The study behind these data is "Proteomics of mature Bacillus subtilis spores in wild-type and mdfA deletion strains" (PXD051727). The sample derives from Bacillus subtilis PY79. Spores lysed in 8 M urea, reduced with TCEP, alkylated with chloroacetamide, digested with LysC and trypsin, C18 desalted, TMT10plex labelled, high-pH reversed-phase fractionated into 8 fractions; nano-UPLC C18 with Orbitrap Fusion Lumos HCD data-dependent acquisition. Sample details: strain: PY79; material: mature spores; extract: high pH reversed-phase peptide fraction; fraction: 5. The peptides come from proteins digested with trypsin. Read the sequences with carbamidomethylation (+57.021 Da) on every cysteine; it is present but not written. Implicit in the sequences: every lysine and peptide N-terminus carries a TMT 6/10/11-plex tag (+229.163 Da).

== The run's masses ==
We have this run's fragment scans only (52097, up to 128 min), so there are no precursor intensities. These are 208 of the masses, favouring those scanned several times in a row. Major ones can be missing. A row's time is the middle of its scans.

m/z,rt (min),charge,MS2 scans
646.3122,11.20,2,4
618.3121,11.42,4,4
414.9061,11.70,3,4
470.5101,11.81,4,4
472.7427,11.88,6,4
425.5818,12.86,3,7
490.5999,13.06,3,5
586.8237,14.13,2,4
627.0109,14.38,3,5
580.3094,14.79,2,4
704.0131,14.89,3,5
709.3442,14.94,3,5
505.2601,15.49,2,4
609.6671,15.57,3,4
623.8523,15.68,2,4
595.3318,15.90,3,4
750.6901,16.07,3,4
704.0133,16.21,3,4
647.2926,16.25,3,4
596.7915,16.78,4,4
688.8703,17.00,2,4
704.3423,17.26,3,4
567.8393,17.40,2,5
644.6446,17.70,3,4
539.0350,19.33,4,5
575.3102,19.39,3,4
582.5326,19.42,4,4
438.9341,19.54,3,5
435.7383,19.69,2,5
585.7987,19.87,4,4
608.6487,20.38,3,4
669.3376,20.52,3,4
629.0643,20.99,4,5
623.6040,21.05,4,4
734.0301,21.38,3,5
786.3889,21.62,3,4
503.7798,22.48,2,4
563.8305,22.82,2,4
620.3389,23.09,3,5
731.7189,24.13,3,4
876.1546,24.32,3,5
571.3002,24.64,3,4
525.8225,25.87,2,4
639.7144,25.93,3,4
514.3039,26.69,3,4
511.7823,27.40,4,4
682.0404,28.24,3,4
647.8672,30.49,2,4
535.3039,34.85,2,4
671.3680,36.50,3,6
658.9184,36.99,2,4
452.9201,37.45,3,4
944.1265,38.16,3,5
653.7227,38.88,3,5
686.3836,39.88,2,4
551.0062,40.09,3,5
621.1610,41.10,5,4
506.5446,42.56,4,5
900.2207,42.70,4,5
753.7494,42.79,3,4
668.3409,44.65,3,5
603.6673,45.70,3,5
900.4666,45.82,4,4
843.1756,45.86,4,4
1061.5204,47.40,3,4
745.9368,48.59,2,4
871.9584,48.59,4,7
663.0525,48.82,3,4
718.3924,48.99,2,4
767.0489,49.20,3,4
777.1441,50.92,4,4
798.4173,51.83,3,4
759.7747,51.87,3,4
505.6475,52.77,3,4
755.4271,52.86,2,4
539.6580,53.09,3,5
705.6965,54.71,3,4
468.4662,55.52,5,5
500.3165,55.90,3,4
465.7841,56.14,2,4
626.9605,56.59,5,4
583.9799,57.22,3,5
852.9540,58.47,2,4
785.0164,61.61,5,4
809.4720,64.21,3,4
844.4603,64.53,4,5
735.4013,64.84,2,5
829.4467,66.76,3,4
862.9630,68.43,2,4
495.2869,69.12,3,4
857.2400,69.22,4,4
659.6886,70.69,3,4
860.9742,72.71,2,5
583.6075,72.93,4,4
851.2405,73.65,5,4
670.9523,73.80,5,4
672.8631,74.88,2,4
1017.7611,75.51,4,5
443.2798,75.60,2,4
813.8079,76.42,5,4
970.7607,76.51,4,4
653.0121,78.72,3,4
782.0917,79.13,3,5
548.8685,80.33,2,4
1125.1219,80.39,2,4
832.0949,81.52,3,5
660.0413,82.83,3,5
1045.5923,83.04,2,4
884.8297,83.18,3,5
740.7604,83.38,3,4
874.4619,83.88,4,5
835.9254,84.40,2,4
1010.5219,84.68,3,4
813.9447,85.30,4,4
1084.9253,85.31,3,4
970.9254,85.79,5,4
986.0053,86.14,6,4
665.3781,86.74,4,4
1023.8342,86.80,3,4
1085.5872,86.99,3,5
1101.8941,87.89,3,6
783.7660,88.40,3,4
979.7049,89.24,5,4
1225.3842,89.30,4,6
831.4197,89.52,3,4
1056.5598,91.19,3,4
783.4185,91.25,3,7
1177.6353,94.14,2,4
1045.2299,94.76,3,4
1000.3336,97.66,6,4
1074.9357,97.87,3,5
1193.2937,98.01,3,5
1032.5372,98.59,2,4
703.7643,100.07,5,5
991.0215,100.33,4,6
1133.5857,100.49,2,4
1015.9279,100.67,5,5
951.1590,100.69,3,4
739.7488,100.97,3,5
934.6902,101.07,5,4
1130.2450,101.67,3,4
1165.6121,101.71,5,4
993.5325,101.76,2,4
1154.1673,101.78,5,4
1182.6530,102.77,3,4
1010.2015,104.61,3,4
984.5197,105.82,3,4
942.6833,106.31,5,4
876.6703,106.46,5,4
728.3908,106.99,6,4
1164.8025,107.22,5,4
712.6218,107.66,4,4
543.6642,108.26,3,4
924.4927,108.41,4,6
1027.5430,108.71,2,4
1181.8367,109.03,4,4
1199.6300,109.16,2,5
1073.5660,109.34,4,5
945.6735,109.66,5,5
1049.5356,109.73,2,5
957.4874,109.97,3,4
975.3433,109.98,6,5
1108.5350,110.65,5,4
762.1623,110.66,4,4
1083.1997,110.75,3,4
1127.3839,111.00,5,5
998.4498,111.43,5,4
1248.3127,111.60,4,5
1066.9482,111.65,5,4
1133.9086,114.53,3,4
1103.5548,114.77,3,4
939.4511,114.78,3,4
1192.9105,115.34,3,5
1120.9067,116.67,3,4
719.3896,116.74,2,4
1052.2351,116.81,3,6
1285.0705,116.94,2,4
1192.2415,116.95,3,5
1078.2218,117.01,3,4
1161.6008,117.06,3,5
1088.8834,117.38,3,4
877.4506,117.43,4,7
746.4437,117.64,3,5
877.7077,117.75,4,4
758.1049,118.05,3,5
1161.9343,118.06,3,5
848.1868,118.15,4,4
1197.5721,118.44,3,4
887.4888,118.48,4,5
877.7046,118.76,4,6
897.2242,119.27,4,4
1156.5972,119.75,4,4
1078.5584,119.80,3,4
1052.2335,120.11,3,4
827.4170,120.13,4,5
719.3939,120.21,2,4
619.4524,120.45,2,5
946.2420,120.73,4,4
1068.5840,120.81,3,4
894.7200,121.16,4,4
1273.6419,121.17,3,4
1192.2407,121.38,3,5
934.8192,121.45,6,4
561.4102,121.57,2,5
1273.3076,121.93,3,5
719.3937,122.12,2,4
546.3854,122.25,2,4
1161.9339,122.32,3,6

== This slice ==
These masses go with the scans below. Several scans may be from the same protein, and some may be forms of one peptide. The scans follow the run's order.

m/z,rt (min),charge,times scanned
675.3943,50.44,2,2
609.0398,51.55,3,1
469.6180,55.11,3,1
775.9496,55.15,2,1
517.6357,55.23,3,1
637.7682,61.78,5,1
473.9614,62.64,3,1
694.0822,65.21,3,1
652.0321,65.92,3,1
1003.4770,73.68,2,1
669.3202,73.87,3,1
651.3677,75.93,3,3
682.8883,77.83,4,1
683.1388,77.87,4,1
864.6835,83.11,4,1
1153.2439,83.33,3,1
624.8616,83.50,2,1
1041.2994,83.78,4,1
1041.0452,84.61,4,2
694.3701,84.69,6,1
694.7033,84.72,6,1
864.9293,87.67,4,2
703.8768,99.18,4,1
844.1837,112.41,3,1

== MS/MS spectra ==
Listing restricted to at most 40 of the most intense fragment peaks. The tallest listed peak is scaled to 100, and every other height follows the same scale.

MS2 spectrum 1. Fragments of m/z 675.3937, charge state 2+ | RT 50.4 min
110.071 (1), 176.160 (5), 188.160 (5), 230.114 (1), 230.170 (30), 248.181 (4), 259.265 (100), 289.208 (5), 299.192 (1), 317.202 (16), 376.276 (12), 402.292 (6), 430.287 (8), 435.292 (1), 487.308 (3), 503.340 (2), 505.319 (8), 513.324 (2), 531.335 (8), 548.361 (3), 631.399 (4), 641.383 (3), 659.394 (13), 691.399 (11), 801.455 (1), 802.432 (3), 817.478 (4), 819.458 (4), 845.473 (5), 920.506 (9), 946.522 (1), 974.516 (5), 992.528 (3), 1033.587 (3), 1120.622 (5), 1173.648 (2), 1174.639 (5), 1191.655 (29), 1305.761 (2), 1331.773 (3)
Peak annotations:
tag ion	230.170
a1	289.208
b1	317.202
y1	376.276
a2	402.292
b2	430.287
y2-H2O	487.308
a3	503.340
y2	505.319
b3-H2O	513.324
b3	531.335
a4	631.399
b4-H2O	641.383
b4	659.394
y3	691.399
y4-H2O	801.455
y4-NH3	802.432
a5	817.478
y4	819.458
b5	845.473
y5	920.506
a6	946.522
b6	974.516
y6	1033.587
Candidate: SITQWEK [very high, 99%]
Source protein: Uncharacterized protein YbcI (ybcI, O34380)

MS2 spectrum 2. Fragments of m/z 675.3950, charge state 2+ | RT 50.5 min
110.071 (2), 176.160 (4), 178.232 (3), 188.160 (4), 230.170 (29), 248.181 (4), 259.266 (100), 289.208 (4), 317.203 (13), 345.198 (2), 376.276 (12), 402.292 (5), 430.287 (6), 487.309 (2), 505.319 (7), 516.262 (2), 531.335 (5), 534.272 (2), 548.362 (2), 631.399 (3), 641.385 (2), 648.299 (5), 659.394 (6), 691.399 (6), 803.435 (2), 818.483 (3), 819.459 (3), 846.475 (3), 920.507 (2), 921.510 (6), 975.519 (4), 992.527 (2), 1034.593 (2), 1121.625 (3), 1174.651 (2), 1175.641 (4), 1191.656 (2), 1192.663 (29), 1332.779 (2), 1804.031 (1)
Same precursor as scan 1 and at about the same time. Shared peaks include that scan's b2, b3, b4, y1, y2, y3, y4 and y5.
Peak annotations:
tag ion	230.170
a1	289.208
b1	317.203
y1	376.276
a2	402.292
b2	430.287
y2-H2O	487.309
y2	505.319
b3	531.335
a4	631.399
b4-H2O	641.385
b4	659.394
y3	691.399
y4	819.459
y5	920.507
Candidate: SITQWEK [very high, 99%]
Source protein: Uncharacterized protein YbcI (ybcI, O34380)

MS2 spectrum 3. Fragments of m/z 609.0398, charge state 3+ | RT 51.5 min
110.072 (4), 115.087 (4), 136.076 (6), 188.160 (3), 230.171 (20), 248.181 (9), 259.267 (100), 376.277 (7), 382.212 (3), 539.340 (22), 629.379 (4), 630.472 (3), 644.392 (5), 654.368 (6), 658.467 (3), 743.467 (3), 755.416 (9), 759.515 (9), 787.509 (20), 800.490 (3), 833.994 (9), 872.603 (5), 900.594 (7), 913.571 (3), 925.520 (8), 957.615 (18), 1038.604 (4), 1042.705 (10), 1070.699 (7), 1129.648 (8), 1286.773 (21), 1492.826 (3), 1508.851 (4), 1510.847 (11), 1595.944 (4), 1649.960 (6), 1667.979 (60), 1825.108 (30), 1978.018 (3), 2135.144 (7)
Peak annotations:
immonium Y	136.076
tag ion	230.171
y1	376.277
y2	539.340
a2	630.472
y3	654.368
b2	658.467
y4	755.416
a3	759.515
b3	787.509
a4	872.603
b4	900.594
y6	925.520
b5	957.615
y7	1038.604
a6	1042.705
b6	1070.699
b8	1286.773
precursor	1825.108
Candidate: AKELGLTDYK [very high, 99%]
Source protein: D-alanyl-D-alanine carboxypeptidase DacA (dacA, P08750)

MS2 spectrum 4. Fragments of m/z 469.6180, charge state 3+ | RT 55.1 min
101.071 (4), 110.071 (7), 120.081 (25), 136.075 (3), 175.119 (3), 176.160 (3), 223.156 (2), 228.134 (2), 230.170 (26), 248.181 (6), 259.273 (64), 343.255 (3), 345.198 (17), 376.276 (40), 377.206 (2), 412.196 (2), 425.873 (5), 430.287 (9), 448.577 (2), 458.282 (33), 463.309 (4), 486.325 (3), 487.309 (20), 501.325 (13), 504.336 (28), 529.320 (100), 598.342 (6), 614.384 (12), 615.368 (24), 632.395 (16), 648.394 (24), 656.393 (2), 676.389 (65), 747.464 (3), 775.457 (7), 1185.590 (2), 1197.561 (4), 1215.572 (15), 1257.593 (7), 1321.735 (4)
Peak annotations:
immonium Q	101.071
immonium F	120.081
internal VQ	228.134
tag ion	230.170
b1	345.198
y1	376.276
a2	430.287
b2	458.282
y2-H2O	486.325
y2-NH3	487.309
a3	501.325
y2	504.336
b3	529.320
y3-H2O	614.384
y3-NH3	615.368
y3	632.395
a4	648.394
b4	676.389
a5	747.464
b5	775.457
Candidate: DLAFVQQK [very high, 99%]
Source protein: Argininosuccinate synthase (argG, O34347)

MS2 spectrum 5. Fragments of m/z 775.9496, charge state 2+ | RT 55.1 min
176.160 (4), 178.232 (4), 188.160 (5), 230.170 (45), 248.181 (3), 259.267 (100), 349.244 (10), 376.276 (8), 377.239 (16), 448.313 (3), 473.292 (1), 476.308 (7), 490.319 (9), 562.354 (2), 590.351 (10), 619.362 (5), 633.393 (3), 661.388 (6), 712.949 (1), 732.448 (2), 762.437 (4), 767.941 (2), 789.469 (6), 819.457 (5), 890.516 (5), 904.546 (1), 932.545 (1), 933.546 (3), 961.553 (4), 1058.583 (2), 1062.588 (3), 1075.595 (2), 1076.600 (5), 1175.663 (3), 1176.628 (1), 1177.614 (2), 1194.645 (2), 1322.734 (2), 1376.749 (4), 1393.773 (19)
Peak annotations:
tag ion	230.170
a1	349.244
y1	376.276
b1	377.239
a2	448.313
y2-NH3	473.292
b2	476.308
y2	490.319
a3	562.354
b3	590.351
y3	619.362
a4	633.393
b4	661.388
y4	732.448
b5	762.437
y5	789.469
b6	819.457
y6	890.516
a7	904.546
b7	932.545
y7	961.553
y8	1075.595
Candidate: FVNATGLENK [very high, 99%]
Source protein: D-alanyl-D-alanine carboxypeptidase DacA (dacA, P08750)

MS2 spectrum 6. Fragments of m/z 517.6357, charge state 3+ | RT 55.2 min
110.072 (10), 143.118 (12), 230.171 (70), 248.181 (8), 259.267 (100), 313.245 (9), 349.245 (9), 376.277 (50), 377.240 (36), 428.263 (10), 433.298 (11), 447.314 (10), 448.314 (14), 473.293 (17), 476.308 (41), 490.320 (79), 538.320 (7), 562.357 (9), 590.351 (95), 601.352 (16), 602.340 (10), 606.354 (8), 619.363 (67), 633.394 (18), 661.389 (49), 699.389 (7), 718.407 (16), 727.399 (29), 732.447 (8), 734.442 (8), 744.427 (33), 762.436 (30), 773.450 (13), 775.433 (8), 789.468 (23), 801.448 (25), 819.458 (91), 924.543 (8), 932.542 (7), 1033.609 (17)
Same neutral mass as scan 5, in a different charge state and at about the same time. The peaks in common include scan 5's b5, b6, b7, y1, y2, y3, y4 and y5.
Peak annotations:
tag ion	230.171
a1	349.245
y1	376.277
b1	377.240
a2	448.314
y2-NH3	473.293
b2	476.308
y2	490.320
a3	562.357
b3	590.351
y3-H2O	601.352
y3-NH3	602.340
y3	619.363
a4	633.394
b4	661.389
y4	732.447
a5	734.442
b5-H2O	744.427
b5	762.436
y5	789.468
b6-H2O	801.448
b6	819.458
b7	932.542
Candidate: FVNATGLENK [very high, 99%]
Source protein: D-alanyl-D-alanine carboxypeptidase DacA (dacA, P08750)

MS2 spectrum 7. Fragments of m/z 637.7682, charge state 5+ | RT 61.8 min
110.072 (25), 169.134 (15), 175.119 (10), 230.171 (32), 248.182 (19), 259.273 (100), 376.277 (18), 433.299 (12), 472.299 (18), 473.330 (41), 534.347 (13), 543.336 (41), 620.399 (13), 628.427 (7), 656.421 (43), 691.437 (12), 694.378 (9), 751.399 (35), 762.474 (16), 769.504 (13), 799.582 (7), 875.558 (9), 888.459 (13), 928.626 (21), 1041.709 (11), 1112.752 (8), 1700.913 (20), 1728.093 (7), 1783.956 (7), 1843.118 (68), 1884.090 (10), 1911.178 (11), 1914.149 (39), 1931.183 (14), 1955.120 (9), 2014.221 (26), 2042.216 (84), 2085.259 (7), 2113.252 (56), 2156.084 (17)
Peak annotations:
immonium H	110.072
tag ion	230.171
y1	376.277
y2	433.299
y3	534.347
y4	694.378
y5	751.399
b3	799.582
y6	888.459
b4	928.626
b5	1041.709
b6	1112.752
b9	1728.093
b10	1843.118
b11	1914.149
a12	2014.221
b12	2042.216
a13	2085.259
b13	2113.252
Candidate: KLVEIAEKEDAQAIAHGCTGK [very high, 99%]
Source protein: Argininosuccinate synthase (argG, O34347)

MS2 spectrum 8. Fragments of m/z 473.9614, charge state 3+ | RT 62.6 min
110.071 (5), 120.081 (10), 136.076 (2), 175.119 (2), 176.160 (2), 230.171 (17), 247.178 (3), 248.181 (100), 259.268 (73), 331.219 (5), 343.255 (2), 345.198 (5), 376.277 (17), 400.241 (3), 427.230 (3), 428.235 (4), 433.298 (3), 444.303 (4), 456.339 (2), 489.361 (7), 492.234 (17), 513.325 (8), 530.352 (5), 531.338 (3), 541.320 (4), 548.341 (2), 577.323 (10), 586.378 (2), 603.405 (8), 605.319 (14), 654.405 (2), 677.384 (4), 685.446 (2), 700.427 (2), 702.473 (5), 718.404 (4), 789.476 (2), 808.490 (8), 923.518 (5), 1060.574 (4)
Peak annotations:
tag ion	230.171
b1	345.198
y1	376.277
b2-CH4SO	428.235
y2	489.361
b2	492.234
b3-CH4SO	541.320
a3	577.323
y3-NH3	586.378
y3	603.405
b3	605.319
b4-CH4SO	654.405
y4-NH3	685.446
y4	702.473
b4	718.404
Candidate: DM[Oxidation]IIVNLK [very high, 99%]
Source protein: Uncharacterized protein YbcI (ybcI, O34380)

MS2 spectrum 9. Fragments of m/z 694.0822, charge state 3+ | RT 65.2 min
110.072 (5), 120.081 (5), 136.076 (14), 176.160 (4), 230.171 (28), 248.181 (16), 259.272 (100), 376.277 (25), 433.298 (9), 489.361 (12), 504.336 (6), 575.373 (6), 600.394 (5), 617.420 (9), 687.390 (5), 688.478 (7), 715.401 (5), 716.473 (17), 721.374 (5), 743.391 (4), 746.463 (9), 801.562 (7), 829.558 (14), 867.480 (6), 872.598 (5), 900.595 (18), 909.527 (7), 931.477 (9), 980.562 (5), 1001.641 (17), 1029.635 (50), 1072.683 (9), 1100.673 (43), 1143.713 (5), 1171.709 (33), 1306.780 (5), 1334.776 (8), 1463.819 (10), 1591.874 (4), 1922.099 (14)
Peak annotations:
immonium Y	136.076
tag ion	230.171
y1	376.277
y2	489.361
y3-NH3	600.394
y3	617.420
a2	688.478
b2	716.473
y4	746.463
a3	801.562
b3	829.558
a4	872.598
b4	900.595
y5	909.527
y6	980.562
a5	1001.641
b5	1029.635
a6	1072.683
b6	1100.673
a7	1143.713
b7	1171.709
a8	1306.780
b8	1334.776
b9	1463.819
b10	1591.874
Candidate: KELAEAAYEQLK [very high, 99%]
Source protein: Uncharacterized aminotransferase YhxA (yhxA, P33189)

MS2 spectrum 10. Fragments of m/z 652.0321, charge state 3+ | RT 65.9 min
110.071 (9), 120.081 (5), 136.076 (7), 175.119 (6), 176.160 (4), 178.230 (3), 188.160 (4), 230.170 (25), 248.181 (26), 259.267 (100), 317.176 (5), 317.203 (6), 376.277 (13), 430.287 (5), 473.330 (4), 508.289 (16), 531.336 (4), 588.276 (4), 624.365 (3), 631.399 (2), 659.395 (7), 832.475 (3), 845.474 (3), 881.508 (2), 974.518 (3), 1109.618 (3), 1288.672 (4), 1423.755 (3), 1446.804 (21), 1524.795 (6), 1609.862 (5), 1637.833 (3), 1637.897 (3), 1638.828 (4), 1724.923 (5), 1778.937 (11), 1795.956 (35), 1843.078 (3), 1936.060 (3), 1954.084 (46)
Relative to scan 2, this peptide measures about 604.30 Da heavier. Shared peaks include that scan's b1, b2, b3 and b4. Shifted by that mass: scan 2's y2 to 1109.618 (y7 here), y4 to 1423.755 (y9 here), y5 to 1524.795 (y10 here).
Peak annotations:
immonium Y	136.076
y1	175.119
tag ion	230.170
b1	317.203
b2	430.287
y4	508.289
b3	531.336
a4	631.399
b4	659.395
b5	845.474
b6	974.518
y7	1109.618
y9	1423.755
b8	1446.804
y10	1524.795
b9	1609.862
y11	1637.897
precursor	1954.084
Candidate: SITQWEKDYLGR [very high, 99%]
Source protein: Uncharacterized protein YbcI (ybcI, O34380)

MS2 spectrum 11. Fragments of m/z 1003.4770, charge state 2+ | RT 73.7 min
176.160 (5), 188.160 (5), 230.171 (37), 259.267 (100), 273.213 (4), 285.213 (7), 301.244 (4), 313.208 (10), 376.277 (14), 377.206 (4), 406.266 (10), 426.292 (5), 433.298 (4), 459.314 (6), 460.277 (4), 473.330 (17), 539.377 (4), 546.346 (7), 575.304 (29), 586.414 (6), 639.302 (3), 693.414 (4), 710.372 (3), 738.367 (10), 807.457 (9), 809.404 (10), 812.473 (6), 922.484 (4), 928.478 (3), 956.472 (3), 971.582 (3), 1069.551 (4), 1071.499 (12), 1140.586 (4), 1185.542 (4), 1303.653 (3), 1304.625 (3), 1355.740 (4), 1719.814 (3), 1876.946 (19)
Peak annotations:
tag ion	230.171
y1	376.277
b1	377.206
y2-CH4SO	459.314
b2-CH4SO	460.277
y3-CH4SO	546.346
b3-CH4SO	575.304
b3	639.302
y4-CH4SO	693.414
b4-CH4SO	738.367
y5-CH4SO	807.457
b5-CH4SO	809.404
y6-CH4SO	922.484
b6-CH4SO	956.472
y7-CH4SO	1069.551
b7-CH4SO	1071.499
y8-CH4SO	1140.586
b8-CH4SO	1185.542
y9-CH4SO	1303.653
Candidate: M[Oxidation]FDYAFDNFSM[Oxidation]K [high, 90%]
Source protein: D-alanyl-D-alanine carboxypeptidase DacA (dacA, P08750)

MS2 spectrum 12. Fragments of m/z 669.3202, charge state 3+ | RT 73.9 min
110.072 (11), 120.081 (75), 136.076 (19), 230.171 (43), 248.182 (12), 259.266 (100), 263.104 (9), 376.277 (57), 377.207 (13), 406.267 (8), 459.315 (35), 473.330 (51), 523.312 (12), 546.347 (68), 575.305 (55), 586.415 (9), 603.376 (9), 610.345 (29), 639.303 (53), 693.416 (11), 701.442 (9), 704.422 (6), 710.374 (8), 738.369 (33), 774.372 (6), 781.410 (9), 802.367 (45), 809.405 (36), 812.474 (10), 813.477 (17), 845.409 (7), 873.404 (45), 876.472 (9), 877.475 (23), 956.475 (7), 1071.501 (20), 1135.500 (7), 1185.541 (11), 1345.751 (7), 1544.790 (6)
The same neutral mass as scan 11, at another charge and at about the same time. Recurring here: that scan's b1, b3 and y1.
Peak annotations:
immonium F	120.081
immonium Y	136.076
tag ion	230.171
y1	376.277
b1	377.207
y2-CH4SO	459.315
y2	523.312
y3-CH4SO	546.347
b3-CH4SO	575.305
y3	610.345
b3	639.303
y4-CH4SO	693.416
b4-CH4SO	738.369
a4	774.372
b4	802.367
b5-CH4SO	809.405
a5	845.409
b5	873.404
b6-CH4SO	956.475
b7-CH4SO	1071.501
b7	1135.500
b8-CH4SO	1185.541
Candidate: M[Oxidation]FDYAFDNFSM[Oxidation]K [very high, 99%]
Source protein: D-alanyl-D-alanine carboxypeptidase DacA (dacA, P08750)

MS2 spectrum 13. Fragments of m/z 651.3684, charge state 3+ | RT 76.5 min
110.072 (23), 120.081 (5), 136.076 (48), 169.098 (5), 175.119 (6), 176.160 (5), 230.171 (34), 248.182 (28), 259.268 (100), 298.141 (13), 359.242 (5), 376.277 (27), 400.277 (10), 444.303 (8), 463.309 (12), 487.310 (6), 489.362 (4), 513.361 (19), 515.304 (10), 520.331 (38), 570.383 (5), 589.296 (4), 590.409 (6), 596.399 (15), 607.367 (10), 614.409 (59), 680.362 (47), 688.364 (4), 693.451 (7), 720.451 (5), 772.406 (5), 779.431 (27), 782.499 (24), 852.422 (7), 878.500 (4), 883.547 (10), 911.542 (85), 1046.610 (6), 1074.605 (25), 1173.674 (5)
Peak annotations:
immonium Y	136.076
internal PA	169.098
tag ion	230.171
internal PAE	298.141
y1	376.277
b2	400.277
y2	463.309
b3	513.361
y3	520.331
b4-H2O	596.399
b4	614.409
y4	680.362
b5-H2O	693.451
y5	779.431
b6	782.499
y6	878.500
a7	883.547
b7	911.542
a8	1046.610
b8	1074.605
b9	1173.674
Candidate: GILTPAEYVVCGSK [very high, 99%]
Source protein: Uncharacterized protein YbcI (ybcI, O34380)

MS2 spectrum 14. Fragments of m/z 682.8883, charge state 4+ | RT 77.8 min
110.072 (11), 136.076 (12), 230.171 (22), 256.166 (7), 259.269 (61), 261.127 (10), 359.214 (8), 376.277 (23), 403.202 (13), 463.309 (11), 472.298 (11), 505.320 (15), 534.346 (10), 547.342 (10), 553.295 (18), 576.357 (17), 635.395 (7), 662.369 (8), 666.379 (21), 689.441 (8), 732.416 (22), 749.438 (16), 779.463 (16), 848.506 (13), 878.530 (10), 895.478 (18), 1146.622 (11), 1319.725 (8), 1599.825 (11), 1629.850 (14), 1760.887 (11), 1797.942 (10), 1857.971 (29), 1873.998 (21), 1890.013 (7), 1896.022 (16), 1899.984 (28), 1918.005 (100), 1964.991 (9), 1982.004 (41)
Peak annotations:
immonium H	110.072
immonium Y	136.076
tag ion	230.171
b1	359.214
y1	376.277
b2	472.298
y2	505.320
y3	576.357
y4	689.441
b4	732.416
b5	895.478
b12	1629.850
b14	1797.942
Candidate: ELPYYPLTQSHAPAIQLAEK with an M+1 precursor [very high, 98%]
Source protein: Uncharacterized aminotransferase YhxA (yhxA, P33189)

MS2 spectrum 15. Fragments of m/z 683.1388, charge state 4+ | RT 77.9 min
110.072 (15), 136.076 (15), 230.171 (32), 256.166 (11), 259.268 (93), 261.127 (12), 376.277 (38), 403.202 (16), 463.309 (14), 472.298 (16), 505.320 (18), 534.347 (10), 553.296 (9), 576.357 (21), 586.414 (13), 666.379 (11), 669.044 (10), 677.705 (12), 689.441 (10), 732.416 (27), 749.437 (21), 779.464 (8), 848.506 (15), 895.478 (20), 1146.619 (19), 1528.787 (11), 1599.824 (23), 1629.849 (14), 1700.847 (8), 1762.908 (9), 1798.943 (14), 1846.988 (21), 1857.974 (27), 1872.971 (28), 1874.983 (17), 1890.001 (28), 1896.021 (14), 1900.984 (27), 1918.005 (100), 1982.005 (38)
Peak annotations:
immonium H	110.072
immonium Y	136.076
tag ion	230.171
y1	376.277
b2	472.298
y2	505.320
y3	576.357
y4	689.441
b4	732.416
b5	895.478
b12	1629.849
Candidate: ELPYYPLTQSHAPAIQLAEK with an M+2 precursor [high, 90%]
Source protein: Uncharacterized aminotransferase YhxA (yhxA, P33189)

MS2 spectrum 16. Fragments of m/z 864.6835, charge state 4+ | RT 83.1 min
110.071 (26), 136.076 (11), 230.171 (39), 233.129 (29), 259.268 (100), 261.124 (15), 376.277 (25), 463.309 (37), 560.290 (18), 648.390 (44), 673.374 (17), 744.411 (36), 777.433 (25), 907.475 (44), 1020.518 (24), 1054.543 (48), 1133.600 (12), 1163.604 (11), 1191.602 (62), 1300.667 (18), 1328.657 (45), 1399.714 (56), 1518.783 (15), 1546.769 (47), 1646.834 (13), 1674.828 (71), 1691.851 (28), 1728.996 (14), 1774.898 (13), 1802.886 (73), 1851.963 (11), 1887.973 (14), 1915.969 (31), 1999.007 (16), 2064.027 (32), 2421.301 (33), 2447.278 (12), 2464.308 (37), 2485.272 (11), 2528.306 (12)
Peak annotations:
immonium H	110.071
immonium Y	136.076
tag ion	230.171
internal PY-CO	233.129
internal PY	261.124
y1	376.277
y2	463.309
b3	560.290
y4	648.390
b4	673.374
b5	744.411
y5	777.433
b6	907.475
y7	1020.518
b7	1054.543
y8	1133.600
a8	1163.604
b8	1191.602
a9	1300.667
b9	1328.657
b11	1546.769
a12	1646.834
b12	1674.828
a13	1774.898
b13	1802.886
a14	1887.973
b14	1915.969
b15-CH4SO	1999.007
Candidate: NSELAYFHHAFQQIM[Oxidation]PYLNEEGQSK [very high, 99%]
Source protein: Uncharacterized protein YfhS (yfhS, O31585)

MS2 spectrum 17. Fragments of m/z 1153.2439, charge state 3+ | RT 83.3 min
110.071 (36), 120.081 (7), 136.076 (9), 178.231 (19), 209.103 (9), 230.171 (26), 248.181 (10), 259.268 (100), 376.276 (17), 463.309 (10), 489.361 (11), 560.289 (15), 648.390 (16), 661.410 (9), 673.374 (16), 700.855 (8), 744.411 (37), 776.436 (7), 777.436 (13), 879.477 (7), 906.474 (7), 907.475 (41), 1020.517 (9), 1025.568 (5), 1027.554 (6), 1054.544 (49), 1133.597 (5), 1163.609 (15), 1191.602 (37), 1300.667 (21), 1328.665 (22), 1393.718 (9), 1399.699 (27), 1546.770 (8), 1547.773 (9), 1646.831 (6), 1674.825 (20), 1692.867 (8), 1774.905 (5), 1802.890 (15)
Peak annotations:
immonium H	110.071
immonium F	120.081
immonium Y	136.076
internal HA	209.103
tag ion	230.171
y1	376.276
y2	463.309
b3	560.289
y4	648.390
b4	673.374
b5	744.411
y5	777.436
a6	879.477
y6	906.474
b6	907.475
y7	1020.517
b7	1054.544
y8	1133.597
a8	1163.609
b8	1191.602
a9	1300.667
b9	1328.665
y10	1393.718
b10	1399.699
b11	1546.770
b11 M+1	1547.773
a12	1646.831
b12	1674.825
b13	1802.890
Candidate: NSELAYFHHAFQQIM[Oxidation]PYLNEEGQSK with an M+2 precursor [very high, 99%]
Source protein: Uncharacterized protein YfhS (yfhS, O31585)

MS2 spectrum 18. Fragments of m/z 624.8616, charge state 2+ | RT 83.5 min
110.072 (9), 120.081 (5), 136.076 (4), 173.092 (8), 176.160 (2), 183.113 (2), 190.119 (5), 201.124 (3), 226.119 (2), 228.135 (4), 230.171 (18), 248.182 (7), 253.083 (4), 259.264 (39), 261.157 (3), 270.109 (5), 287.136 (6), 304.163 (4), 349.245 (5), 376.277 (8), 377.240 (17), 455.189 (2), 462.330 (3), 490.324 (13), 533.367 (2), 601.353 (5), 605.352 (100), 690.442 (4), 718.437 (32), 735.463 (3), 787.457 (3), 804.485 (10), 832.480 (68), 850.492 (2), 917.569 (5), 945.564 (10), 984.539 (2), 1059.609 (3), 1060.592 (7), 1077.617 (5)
Peak annotations: no assignments
Candidate: no peptide assigned

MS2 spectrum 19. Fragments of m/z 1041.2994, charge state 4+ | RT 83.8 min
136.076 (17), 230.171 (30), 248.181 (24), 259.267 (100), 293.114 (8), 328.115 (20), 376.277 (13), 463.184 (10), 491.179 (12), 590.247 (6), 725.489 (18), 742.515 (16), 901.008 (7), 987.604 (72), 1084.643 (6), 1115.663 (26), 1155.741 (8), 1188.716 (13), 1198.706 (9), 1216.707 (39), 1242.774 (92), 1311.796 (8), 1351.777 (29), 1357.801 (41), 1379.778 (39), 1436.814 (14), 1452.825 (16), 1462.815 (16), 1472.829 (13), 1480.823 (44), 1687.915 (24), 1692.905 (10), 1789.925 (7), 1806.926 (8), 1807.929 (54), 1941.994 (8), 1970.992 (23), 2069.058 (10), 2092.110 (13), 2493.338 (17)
Peak annotations:
immonium Y	136.076
tag ion	230.171
internal YE	293.114
internal PDD	328.115
y1	376.277
internal PDDY	491.179
internal PDDYV	590.247
y4-NH3	725.489
y4	742.515
y14 2+	901.008
b4	987.604
b5	1115.663
y8	1155.741
a6	1188.716
b6-H2O	1198.706
b6	1216.707
y9	1242.774
a7	1351.777
y10	1357.801
b7	1379.778
a8	1452.825
b8-H2O	1462.815
y11	1472.829
b8	1480.823
y13	1687.915
b10	1692.905
b11-H2O	1789.925
b11	1807.929
b12	1970.992
Candidate: VKWN[Deamidated]QTYTPDDYVYEISQDN[Deamidated]SLSNVPLRK [high, 95%]
Source protein: a variant or close relative of D-alanyl-D-alanine carboxypeptidase DacA (dacA, P08750)

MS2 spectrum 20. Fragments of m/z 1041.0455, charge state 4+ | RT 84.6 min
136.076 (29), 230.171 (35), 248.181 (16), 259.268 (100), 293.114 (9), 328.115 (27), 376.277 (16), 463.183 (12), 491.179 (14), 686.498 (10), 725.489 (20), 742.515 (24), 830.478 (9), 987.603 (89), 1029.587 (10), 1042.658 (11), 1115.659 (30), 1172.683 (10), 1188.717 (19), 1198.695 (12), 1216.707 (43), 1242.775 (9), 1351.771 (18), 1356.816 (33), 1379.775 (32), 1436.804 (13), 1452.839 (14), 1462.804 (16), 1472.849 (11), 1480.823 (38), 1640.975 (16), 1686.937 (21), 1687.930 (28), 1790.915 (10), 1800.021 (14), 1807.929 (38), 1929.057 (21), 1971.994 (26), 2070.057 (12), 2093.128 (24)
Peak annotations:
immonium Y	136.076
tag ion	230.171
internal YE	293.114
internal PDD	328.115
y1	376.277
internal PDDY	491.179
b2	686.498
y4-NH3	725.489
y4	742.515
b4	987.603
y7	1042.658
b5	1115.659
a6	1188.717
b6-H2O	1198.695
b6	1216.707
y9	1242.775
a7	1351.771
y10	1356.816
b7	1379.775
b8-H2O	1462.804
b8	1480.823
y13	1686.937
y13 M+1	1687.930
b11-NH3	1790.915
y14	1800.021
b11	1807.929
y15	1929.057
b13	2070.057
Candidate: VKWDQTYTPDDYVYEISQDNSLSNVPLRK [very high, 99%]
Source protein: D-alanyl-D-alanine carboxypeptidase DacA (dacA, P08750)

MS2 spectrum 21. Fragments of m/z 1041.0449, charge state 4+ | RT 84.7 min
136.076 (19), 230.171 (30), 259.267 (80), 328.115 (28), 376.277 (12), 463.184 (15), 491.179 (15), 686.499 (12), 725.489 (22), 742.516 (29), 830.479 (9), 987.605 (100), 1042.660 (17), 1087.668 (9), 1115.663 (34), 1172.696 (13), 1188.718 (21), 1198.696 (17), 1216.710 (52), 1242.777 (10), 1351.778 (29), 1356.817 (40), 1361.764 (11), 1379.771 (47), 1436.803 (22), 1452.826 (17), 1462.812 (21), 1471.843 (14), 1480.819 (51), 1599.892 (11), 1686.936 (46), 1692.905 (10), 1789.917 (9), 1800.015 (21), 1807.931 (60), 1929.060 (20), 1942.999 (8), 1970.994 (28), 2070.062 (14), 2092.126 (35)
Same precursor as scan 20 and at about the same time. The peaks in common include that scan's y1, y4, y7, y9, y10, y13, y14 and y15.
Peak annotations:
immonium Y	136.076
tag ion	230.171
internal PDD	328.115
y1	376.277
internal PDDY	491.179
b2	686.499
y4-NH3	725.489
y4	742.516
b4	987.605
y7	1042.660
a5	1087.668
b5	1115.663
a6	1188.718
b6-H2O	1198.696
b6	1216.710
y9	1242.777
a7	1351.778
y10	1356.817
b7-H2O	1361.764
b7	1379.771
a8	1452.826
b8-H2O	1462.812
y11	1471.843
b8	1480.819
y12	1599.892
y13	1686.936
b10	1692.905
b11-H2O	1789.917
y14	1800.015
b11	1807.931
y15	1929.060
a12	1942.999
b12	1970.994
b13	2070.062
y16	2092.126
Candidate: VKWDQTYTPDDYVYEISQDNSLSNVPLRK [very high, 98%]
Source protein: D-alanyl-D-alanine carboxypeptidase DacA (dacA, P08750)

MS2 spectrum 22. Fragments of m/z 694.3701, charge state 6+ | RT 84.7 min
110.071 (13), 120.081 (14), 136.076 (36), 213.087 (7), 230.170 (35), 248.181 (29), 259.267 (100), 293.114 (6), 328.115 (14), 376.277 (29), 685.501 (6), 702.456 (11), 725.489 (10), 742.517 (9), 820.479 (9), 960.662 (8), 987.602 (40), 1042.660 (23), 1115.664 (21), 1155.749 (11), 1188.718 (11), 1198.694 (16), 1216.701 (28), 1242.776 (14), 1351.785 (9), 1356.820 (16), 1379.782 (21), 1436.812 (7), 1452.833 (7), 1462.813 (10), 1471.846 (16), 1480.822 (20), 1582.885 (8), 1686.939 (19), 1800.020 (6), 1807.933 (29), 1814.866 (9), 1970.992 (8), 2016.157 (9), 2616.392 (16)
The same neutral mass as scan 20, in a different charge state and at about the same time. Recurring here: that scan's b11, y1, y4, y7, y9, y10, y13 and y14.
Peak annotations:
immonium Y	136.076
internal PD	213.087
tag ion	230.170
internal YE	293.114
internal PDD	328.115
y1	376.277
y4-NH3	725.489
y4	742.517
b4	987.602
y7	1042.660
b5	1115.664
y8	1155.749
a6	1188.718
b6-H2O	1198.694
b6	1216.701
y9	1242.776
a7	1351.785
y10	1356.820
b7	1379.782
a8	1452.833
b8-H2O	1462.813
y11	1471.846
b8	1480.822
y12-NH3	1582.885
y13	1686.939
y14	1800.020
b11	1807.933
b12	1970.992
Candidate: VKWDQTYTPDDYVYEISQDNSLSNVPLRK [very high, 99%]
Source protein: D-alanyl-D-alanine carboxypeptidase DacA (dacA, P08750)

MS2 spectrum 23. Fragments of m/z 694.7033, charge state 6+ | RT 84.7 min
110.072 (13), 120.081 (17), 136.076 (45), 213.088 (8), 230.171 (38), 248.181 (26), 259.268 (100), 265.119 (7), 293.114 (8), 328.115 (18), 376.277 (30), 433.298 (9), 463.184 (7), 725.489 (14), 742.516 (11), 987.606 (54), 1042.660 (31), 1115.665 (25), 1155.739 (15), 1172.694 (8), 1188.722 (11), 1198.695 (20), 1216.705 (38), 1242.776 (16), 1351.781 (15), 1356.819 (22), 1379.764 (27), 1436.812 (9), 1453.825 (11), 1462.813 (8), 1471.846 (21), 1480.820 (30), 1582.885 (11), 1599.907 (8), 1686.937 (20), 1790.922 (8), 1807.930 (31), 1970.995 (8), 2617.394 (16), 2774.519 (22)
Peak annotations:
immonium Y	136.076
internal PD	213.088
tag ion	230.171
internal TY	265.119
internal YE	293.114
internal PDD	328.115
y1	376.277
y4-NH3	725.489
y4	742.516
b4	987.606
y7	1042.660
b5	1115.665
y8	1155.739
a6	1188.722
b6-H2O	1198.695
b6	1216.705
y9	1242.776
a7	1351.781
y10	1356.819
b7	1379.764
y11-H2O	1453.825
b8-H2O	1462.813
y11	1471.846
b8	1480.820
y12-NH3	1582.885
y12	1599.907
y13	1686.937
b11	1807.930
b12	1970.995
Candidate: VKWDQTYTPDDYVYEISQDNSLSNVPLRK with an M+2 precursor [very high, 99%]
Source protein: D-alanyl-D-alanine carboxypeptidase DacA (dacA, P08750)

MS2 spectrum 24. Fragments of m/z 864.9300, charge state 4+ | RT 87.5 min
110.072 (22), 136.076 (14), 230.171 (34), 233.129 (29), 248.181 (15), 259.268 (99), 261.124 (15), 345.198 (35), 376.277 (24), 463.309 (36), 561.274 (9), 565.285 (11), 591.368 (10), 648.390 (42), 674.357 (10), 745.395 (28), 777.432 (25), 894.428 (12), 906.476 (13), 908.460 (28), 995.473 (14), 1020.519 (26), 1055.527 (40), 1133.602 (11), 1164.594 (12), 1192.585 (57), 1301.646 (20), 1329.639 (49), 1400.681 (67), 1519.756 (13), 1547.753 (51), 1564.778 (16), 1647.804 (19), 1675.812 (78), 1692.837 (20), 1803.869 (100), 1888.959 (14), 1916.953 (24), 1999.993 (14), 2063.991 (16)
Against scan 16, this peptide measures about 0.99 Da heavier. The peaks in common include that scan's y1, y2, y4, y5, y7 and y8. Shifted by that mass: scan 16's b3 to 561.274, b4 to 674.357, b5 to 745.395, b6 to 908.460, b7 to 1055.527.
Peak annotations:
immonium H	110.072
immonium Y	136.076
tag ion	230.171
internal PY-CO	233.129
internal PY	261.124
b1	345.198
y1	376.277
y2	463.309
b3	561.274
y3	591.368
y4	648.390
b4	674.357
b5	745.395
y5	777.432
y6	906.476
b6	908.460
y7	1020.519
b7	1055.527
y8	1133.602
a8	1164.594
b8	1192.585
a9	1301.646
b9	1329.639
b10	1400.681
a11	1519.756
b11	1547.753
b12	1675.812
b13	1803.869
a14	1888.959
b14	1916.953
b15-CH4SO	1999.993
b15	2063.991
Candidate: N[Deamidated]SELAYFHHAFQQIM[Oxidation]PYLNEEGQSK [very high, 98%]
Source protein: Uncharacterized protein YfhS (yfhS, O31585)

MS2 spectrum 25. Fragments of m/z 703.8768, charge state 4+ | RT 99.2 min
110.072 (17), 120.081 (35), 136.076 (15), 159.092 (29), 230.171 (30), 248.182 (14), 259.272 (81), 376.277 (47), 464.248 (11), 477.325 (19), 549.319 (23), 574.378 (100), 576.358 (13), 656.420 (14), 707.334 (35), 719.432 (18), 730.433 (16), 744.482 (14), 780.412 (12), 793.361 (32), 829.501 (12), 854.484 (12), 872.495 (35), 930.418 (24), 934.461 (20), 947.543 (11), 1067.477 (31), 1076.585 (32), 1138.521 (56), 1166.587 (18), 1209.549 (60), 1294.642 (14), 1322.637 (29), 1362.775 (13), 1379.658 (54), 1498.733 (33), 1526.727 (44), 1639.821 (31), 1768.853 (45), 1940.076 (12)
Peak annotations:
immonium H	110.072
immonium F	120.081
immonium W	159.092
tag ion	230.171
y1	376.277
y2	477.325
y3	574.378
y5	744.482
b5	793.361
b6	930.418
b7	1067.477
b8	1138.521
b9	1209.549
a10	1294.642
b10	1322.637
b11	1379.658
a12	1498.733
b12	1526.727
b13	1639.821
b14	1768.853
Candidate: DDAFDHHAAIGFIELWGLPTK with an M+1 precursor [very high, 99%]
Source protein: Argininosuccinate synthase (argG, O34347)

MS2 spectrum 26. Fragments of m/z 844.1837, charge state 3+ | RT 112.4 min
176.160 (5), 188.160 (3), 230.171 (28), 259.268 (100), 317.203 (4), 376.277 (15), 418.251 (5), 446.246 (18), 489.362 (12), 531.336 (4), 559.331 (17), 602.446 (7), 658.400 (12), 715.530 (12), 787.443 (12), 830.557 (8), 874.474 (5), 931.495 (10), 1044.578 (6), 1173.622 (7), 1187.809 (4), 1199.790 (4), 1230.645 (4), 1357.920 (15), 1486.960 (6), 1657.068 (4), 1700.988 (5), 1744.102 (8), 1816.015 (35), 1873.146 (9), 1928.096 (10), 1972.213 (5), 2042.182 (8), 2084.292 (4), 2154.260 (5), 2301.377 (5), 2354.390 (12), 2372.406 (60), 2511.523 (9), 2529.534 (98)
Peak annotations:
tag ion	230.171
b1	317.203
y1	376.277
a2	418.251
b2	446.246
y2	489.362
a3	531.336
b3	559.331
y3	602.446
b4	658.400
y4	715.530
b5	787.443
y5	830.557
b6	874.474
b7	931.495
b8	1044.578
b9	1173.622
y6	1187.809
b10	1230.645
y8	1357.920
y9	1486.960
y11	1657.068
b12	1700.988
y12	1744.102
b13	1816.015
y13	1873.146
y14	1972.213
b15	2042.182
Candidate: SELVESGIEGLKDIILK [very high, 99%]
Source protein: Uncharacterized protein YbcI (ybcI, O34380)

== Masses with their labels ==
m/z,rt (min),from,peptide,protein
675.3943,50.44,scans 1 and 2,SITQWEK,ybcI
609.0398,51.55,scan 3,AKELGLTDYK,dacA
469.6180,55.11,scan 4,DLAFVQQK,argG
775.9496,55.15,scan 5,FVNATGLENK,dacA
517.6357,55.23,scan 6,FVNATGLENK,dacA
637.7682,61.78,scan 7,KLVEIAEKEDAQAIAHGCTGK,argG
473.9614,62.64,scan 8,DM[Oxidation]IIVNLK,ybcI
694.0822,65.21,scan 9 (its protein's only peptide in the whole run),KELAEAAYEQLK,yhxA (rests on one peptide)
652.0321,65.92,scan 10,SITQWEKDYLGR,ybcI
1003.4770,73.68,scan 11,M[Oxidation]FDYAFDNFSM[Oxidation]K,dacA
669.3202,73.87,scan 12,M[Oxidation]FDYAFDNFSM[Oxidation]K,dacA
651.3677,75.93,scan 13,GILTPAEYVVCGSK,ybcI
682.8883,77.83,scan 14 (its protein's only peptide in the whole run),ELPYYPLTQSHAPAIQLAEK with an M+1 precursor,yhxA (rests on one peptide)
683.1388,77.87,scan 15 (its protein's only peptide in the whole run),ELPYYPLTQSHAPAIQLAEK with an M+2 precursor,yhxA (rests on one peptide)
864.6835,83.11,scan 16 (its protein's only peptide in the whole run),NSELAYFHHAFQQIM[Oxidation]PYLNEEGQSK,yfhS (rests on one peptide)
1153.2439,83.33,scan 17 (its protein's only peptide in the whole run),NSELAYFHHAFQQIM[Oxidation]PYLNEEGQSK with an M+2 precursor,yfhS (rests on one peptide)
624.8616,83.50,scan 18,not assigned,-
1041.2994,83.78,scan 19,VKWN[Deamidated]QTYTPDDYVYEISQDN[Deamidated]SLSNVPLRK,a variant or close relative of dacA
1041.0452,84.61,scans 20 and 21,VKWDQTYTPDDYVYEISQDNSLSNVPLRK,dacA
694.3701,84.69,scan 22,VKWDQTYTPDDYVYEISQDNSLSNVPLRK,dacA
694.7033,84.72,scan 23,VKWDQTYTPDDYVYEISQDNSLSNVPLRK with an M+2 precursor,dacA
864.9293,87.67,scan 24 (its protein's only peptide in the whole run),N[Deamidated]SELAYFHHAFQQIM[Oxidation]PYLNEEGQSK,yfhS (rests on one peptide)
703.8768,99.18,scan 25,DDAFDHHAAIGFIELWGLPTK with an M+1 precursor,argG
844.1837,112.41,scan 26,SELVESGIEGLKDIILK,ybcI

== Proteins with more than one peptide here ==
- Scans 1, 2, 8, 10, 13 and 26: 5 peptides of Uncharacterized protein YbcI (ybcI, O34380). These scans cover residues 15-26, 38-59 and 70-86 of its 124 residues.
- Scans 3, 5, 6, 11, 12, 19, 20, 21, 22 and 23: 5 peptides of D-alanyl-D-alanine carboxypeptidase DacA (dacA, P08750) or of its close relatives.
- Scans 4, 7 and 25: 3 peptides of Argininosuccinate synthase (argG, O34347). These scans cover residues 43-50, 101-121 and 370-390 of its 403 residues.
- Scans 9, 14 and 15: 2 peptides of Uncharacterized aminotransferase YhxA (yhxA, P33189). These scans cover residues 71-102 of its 450 residues.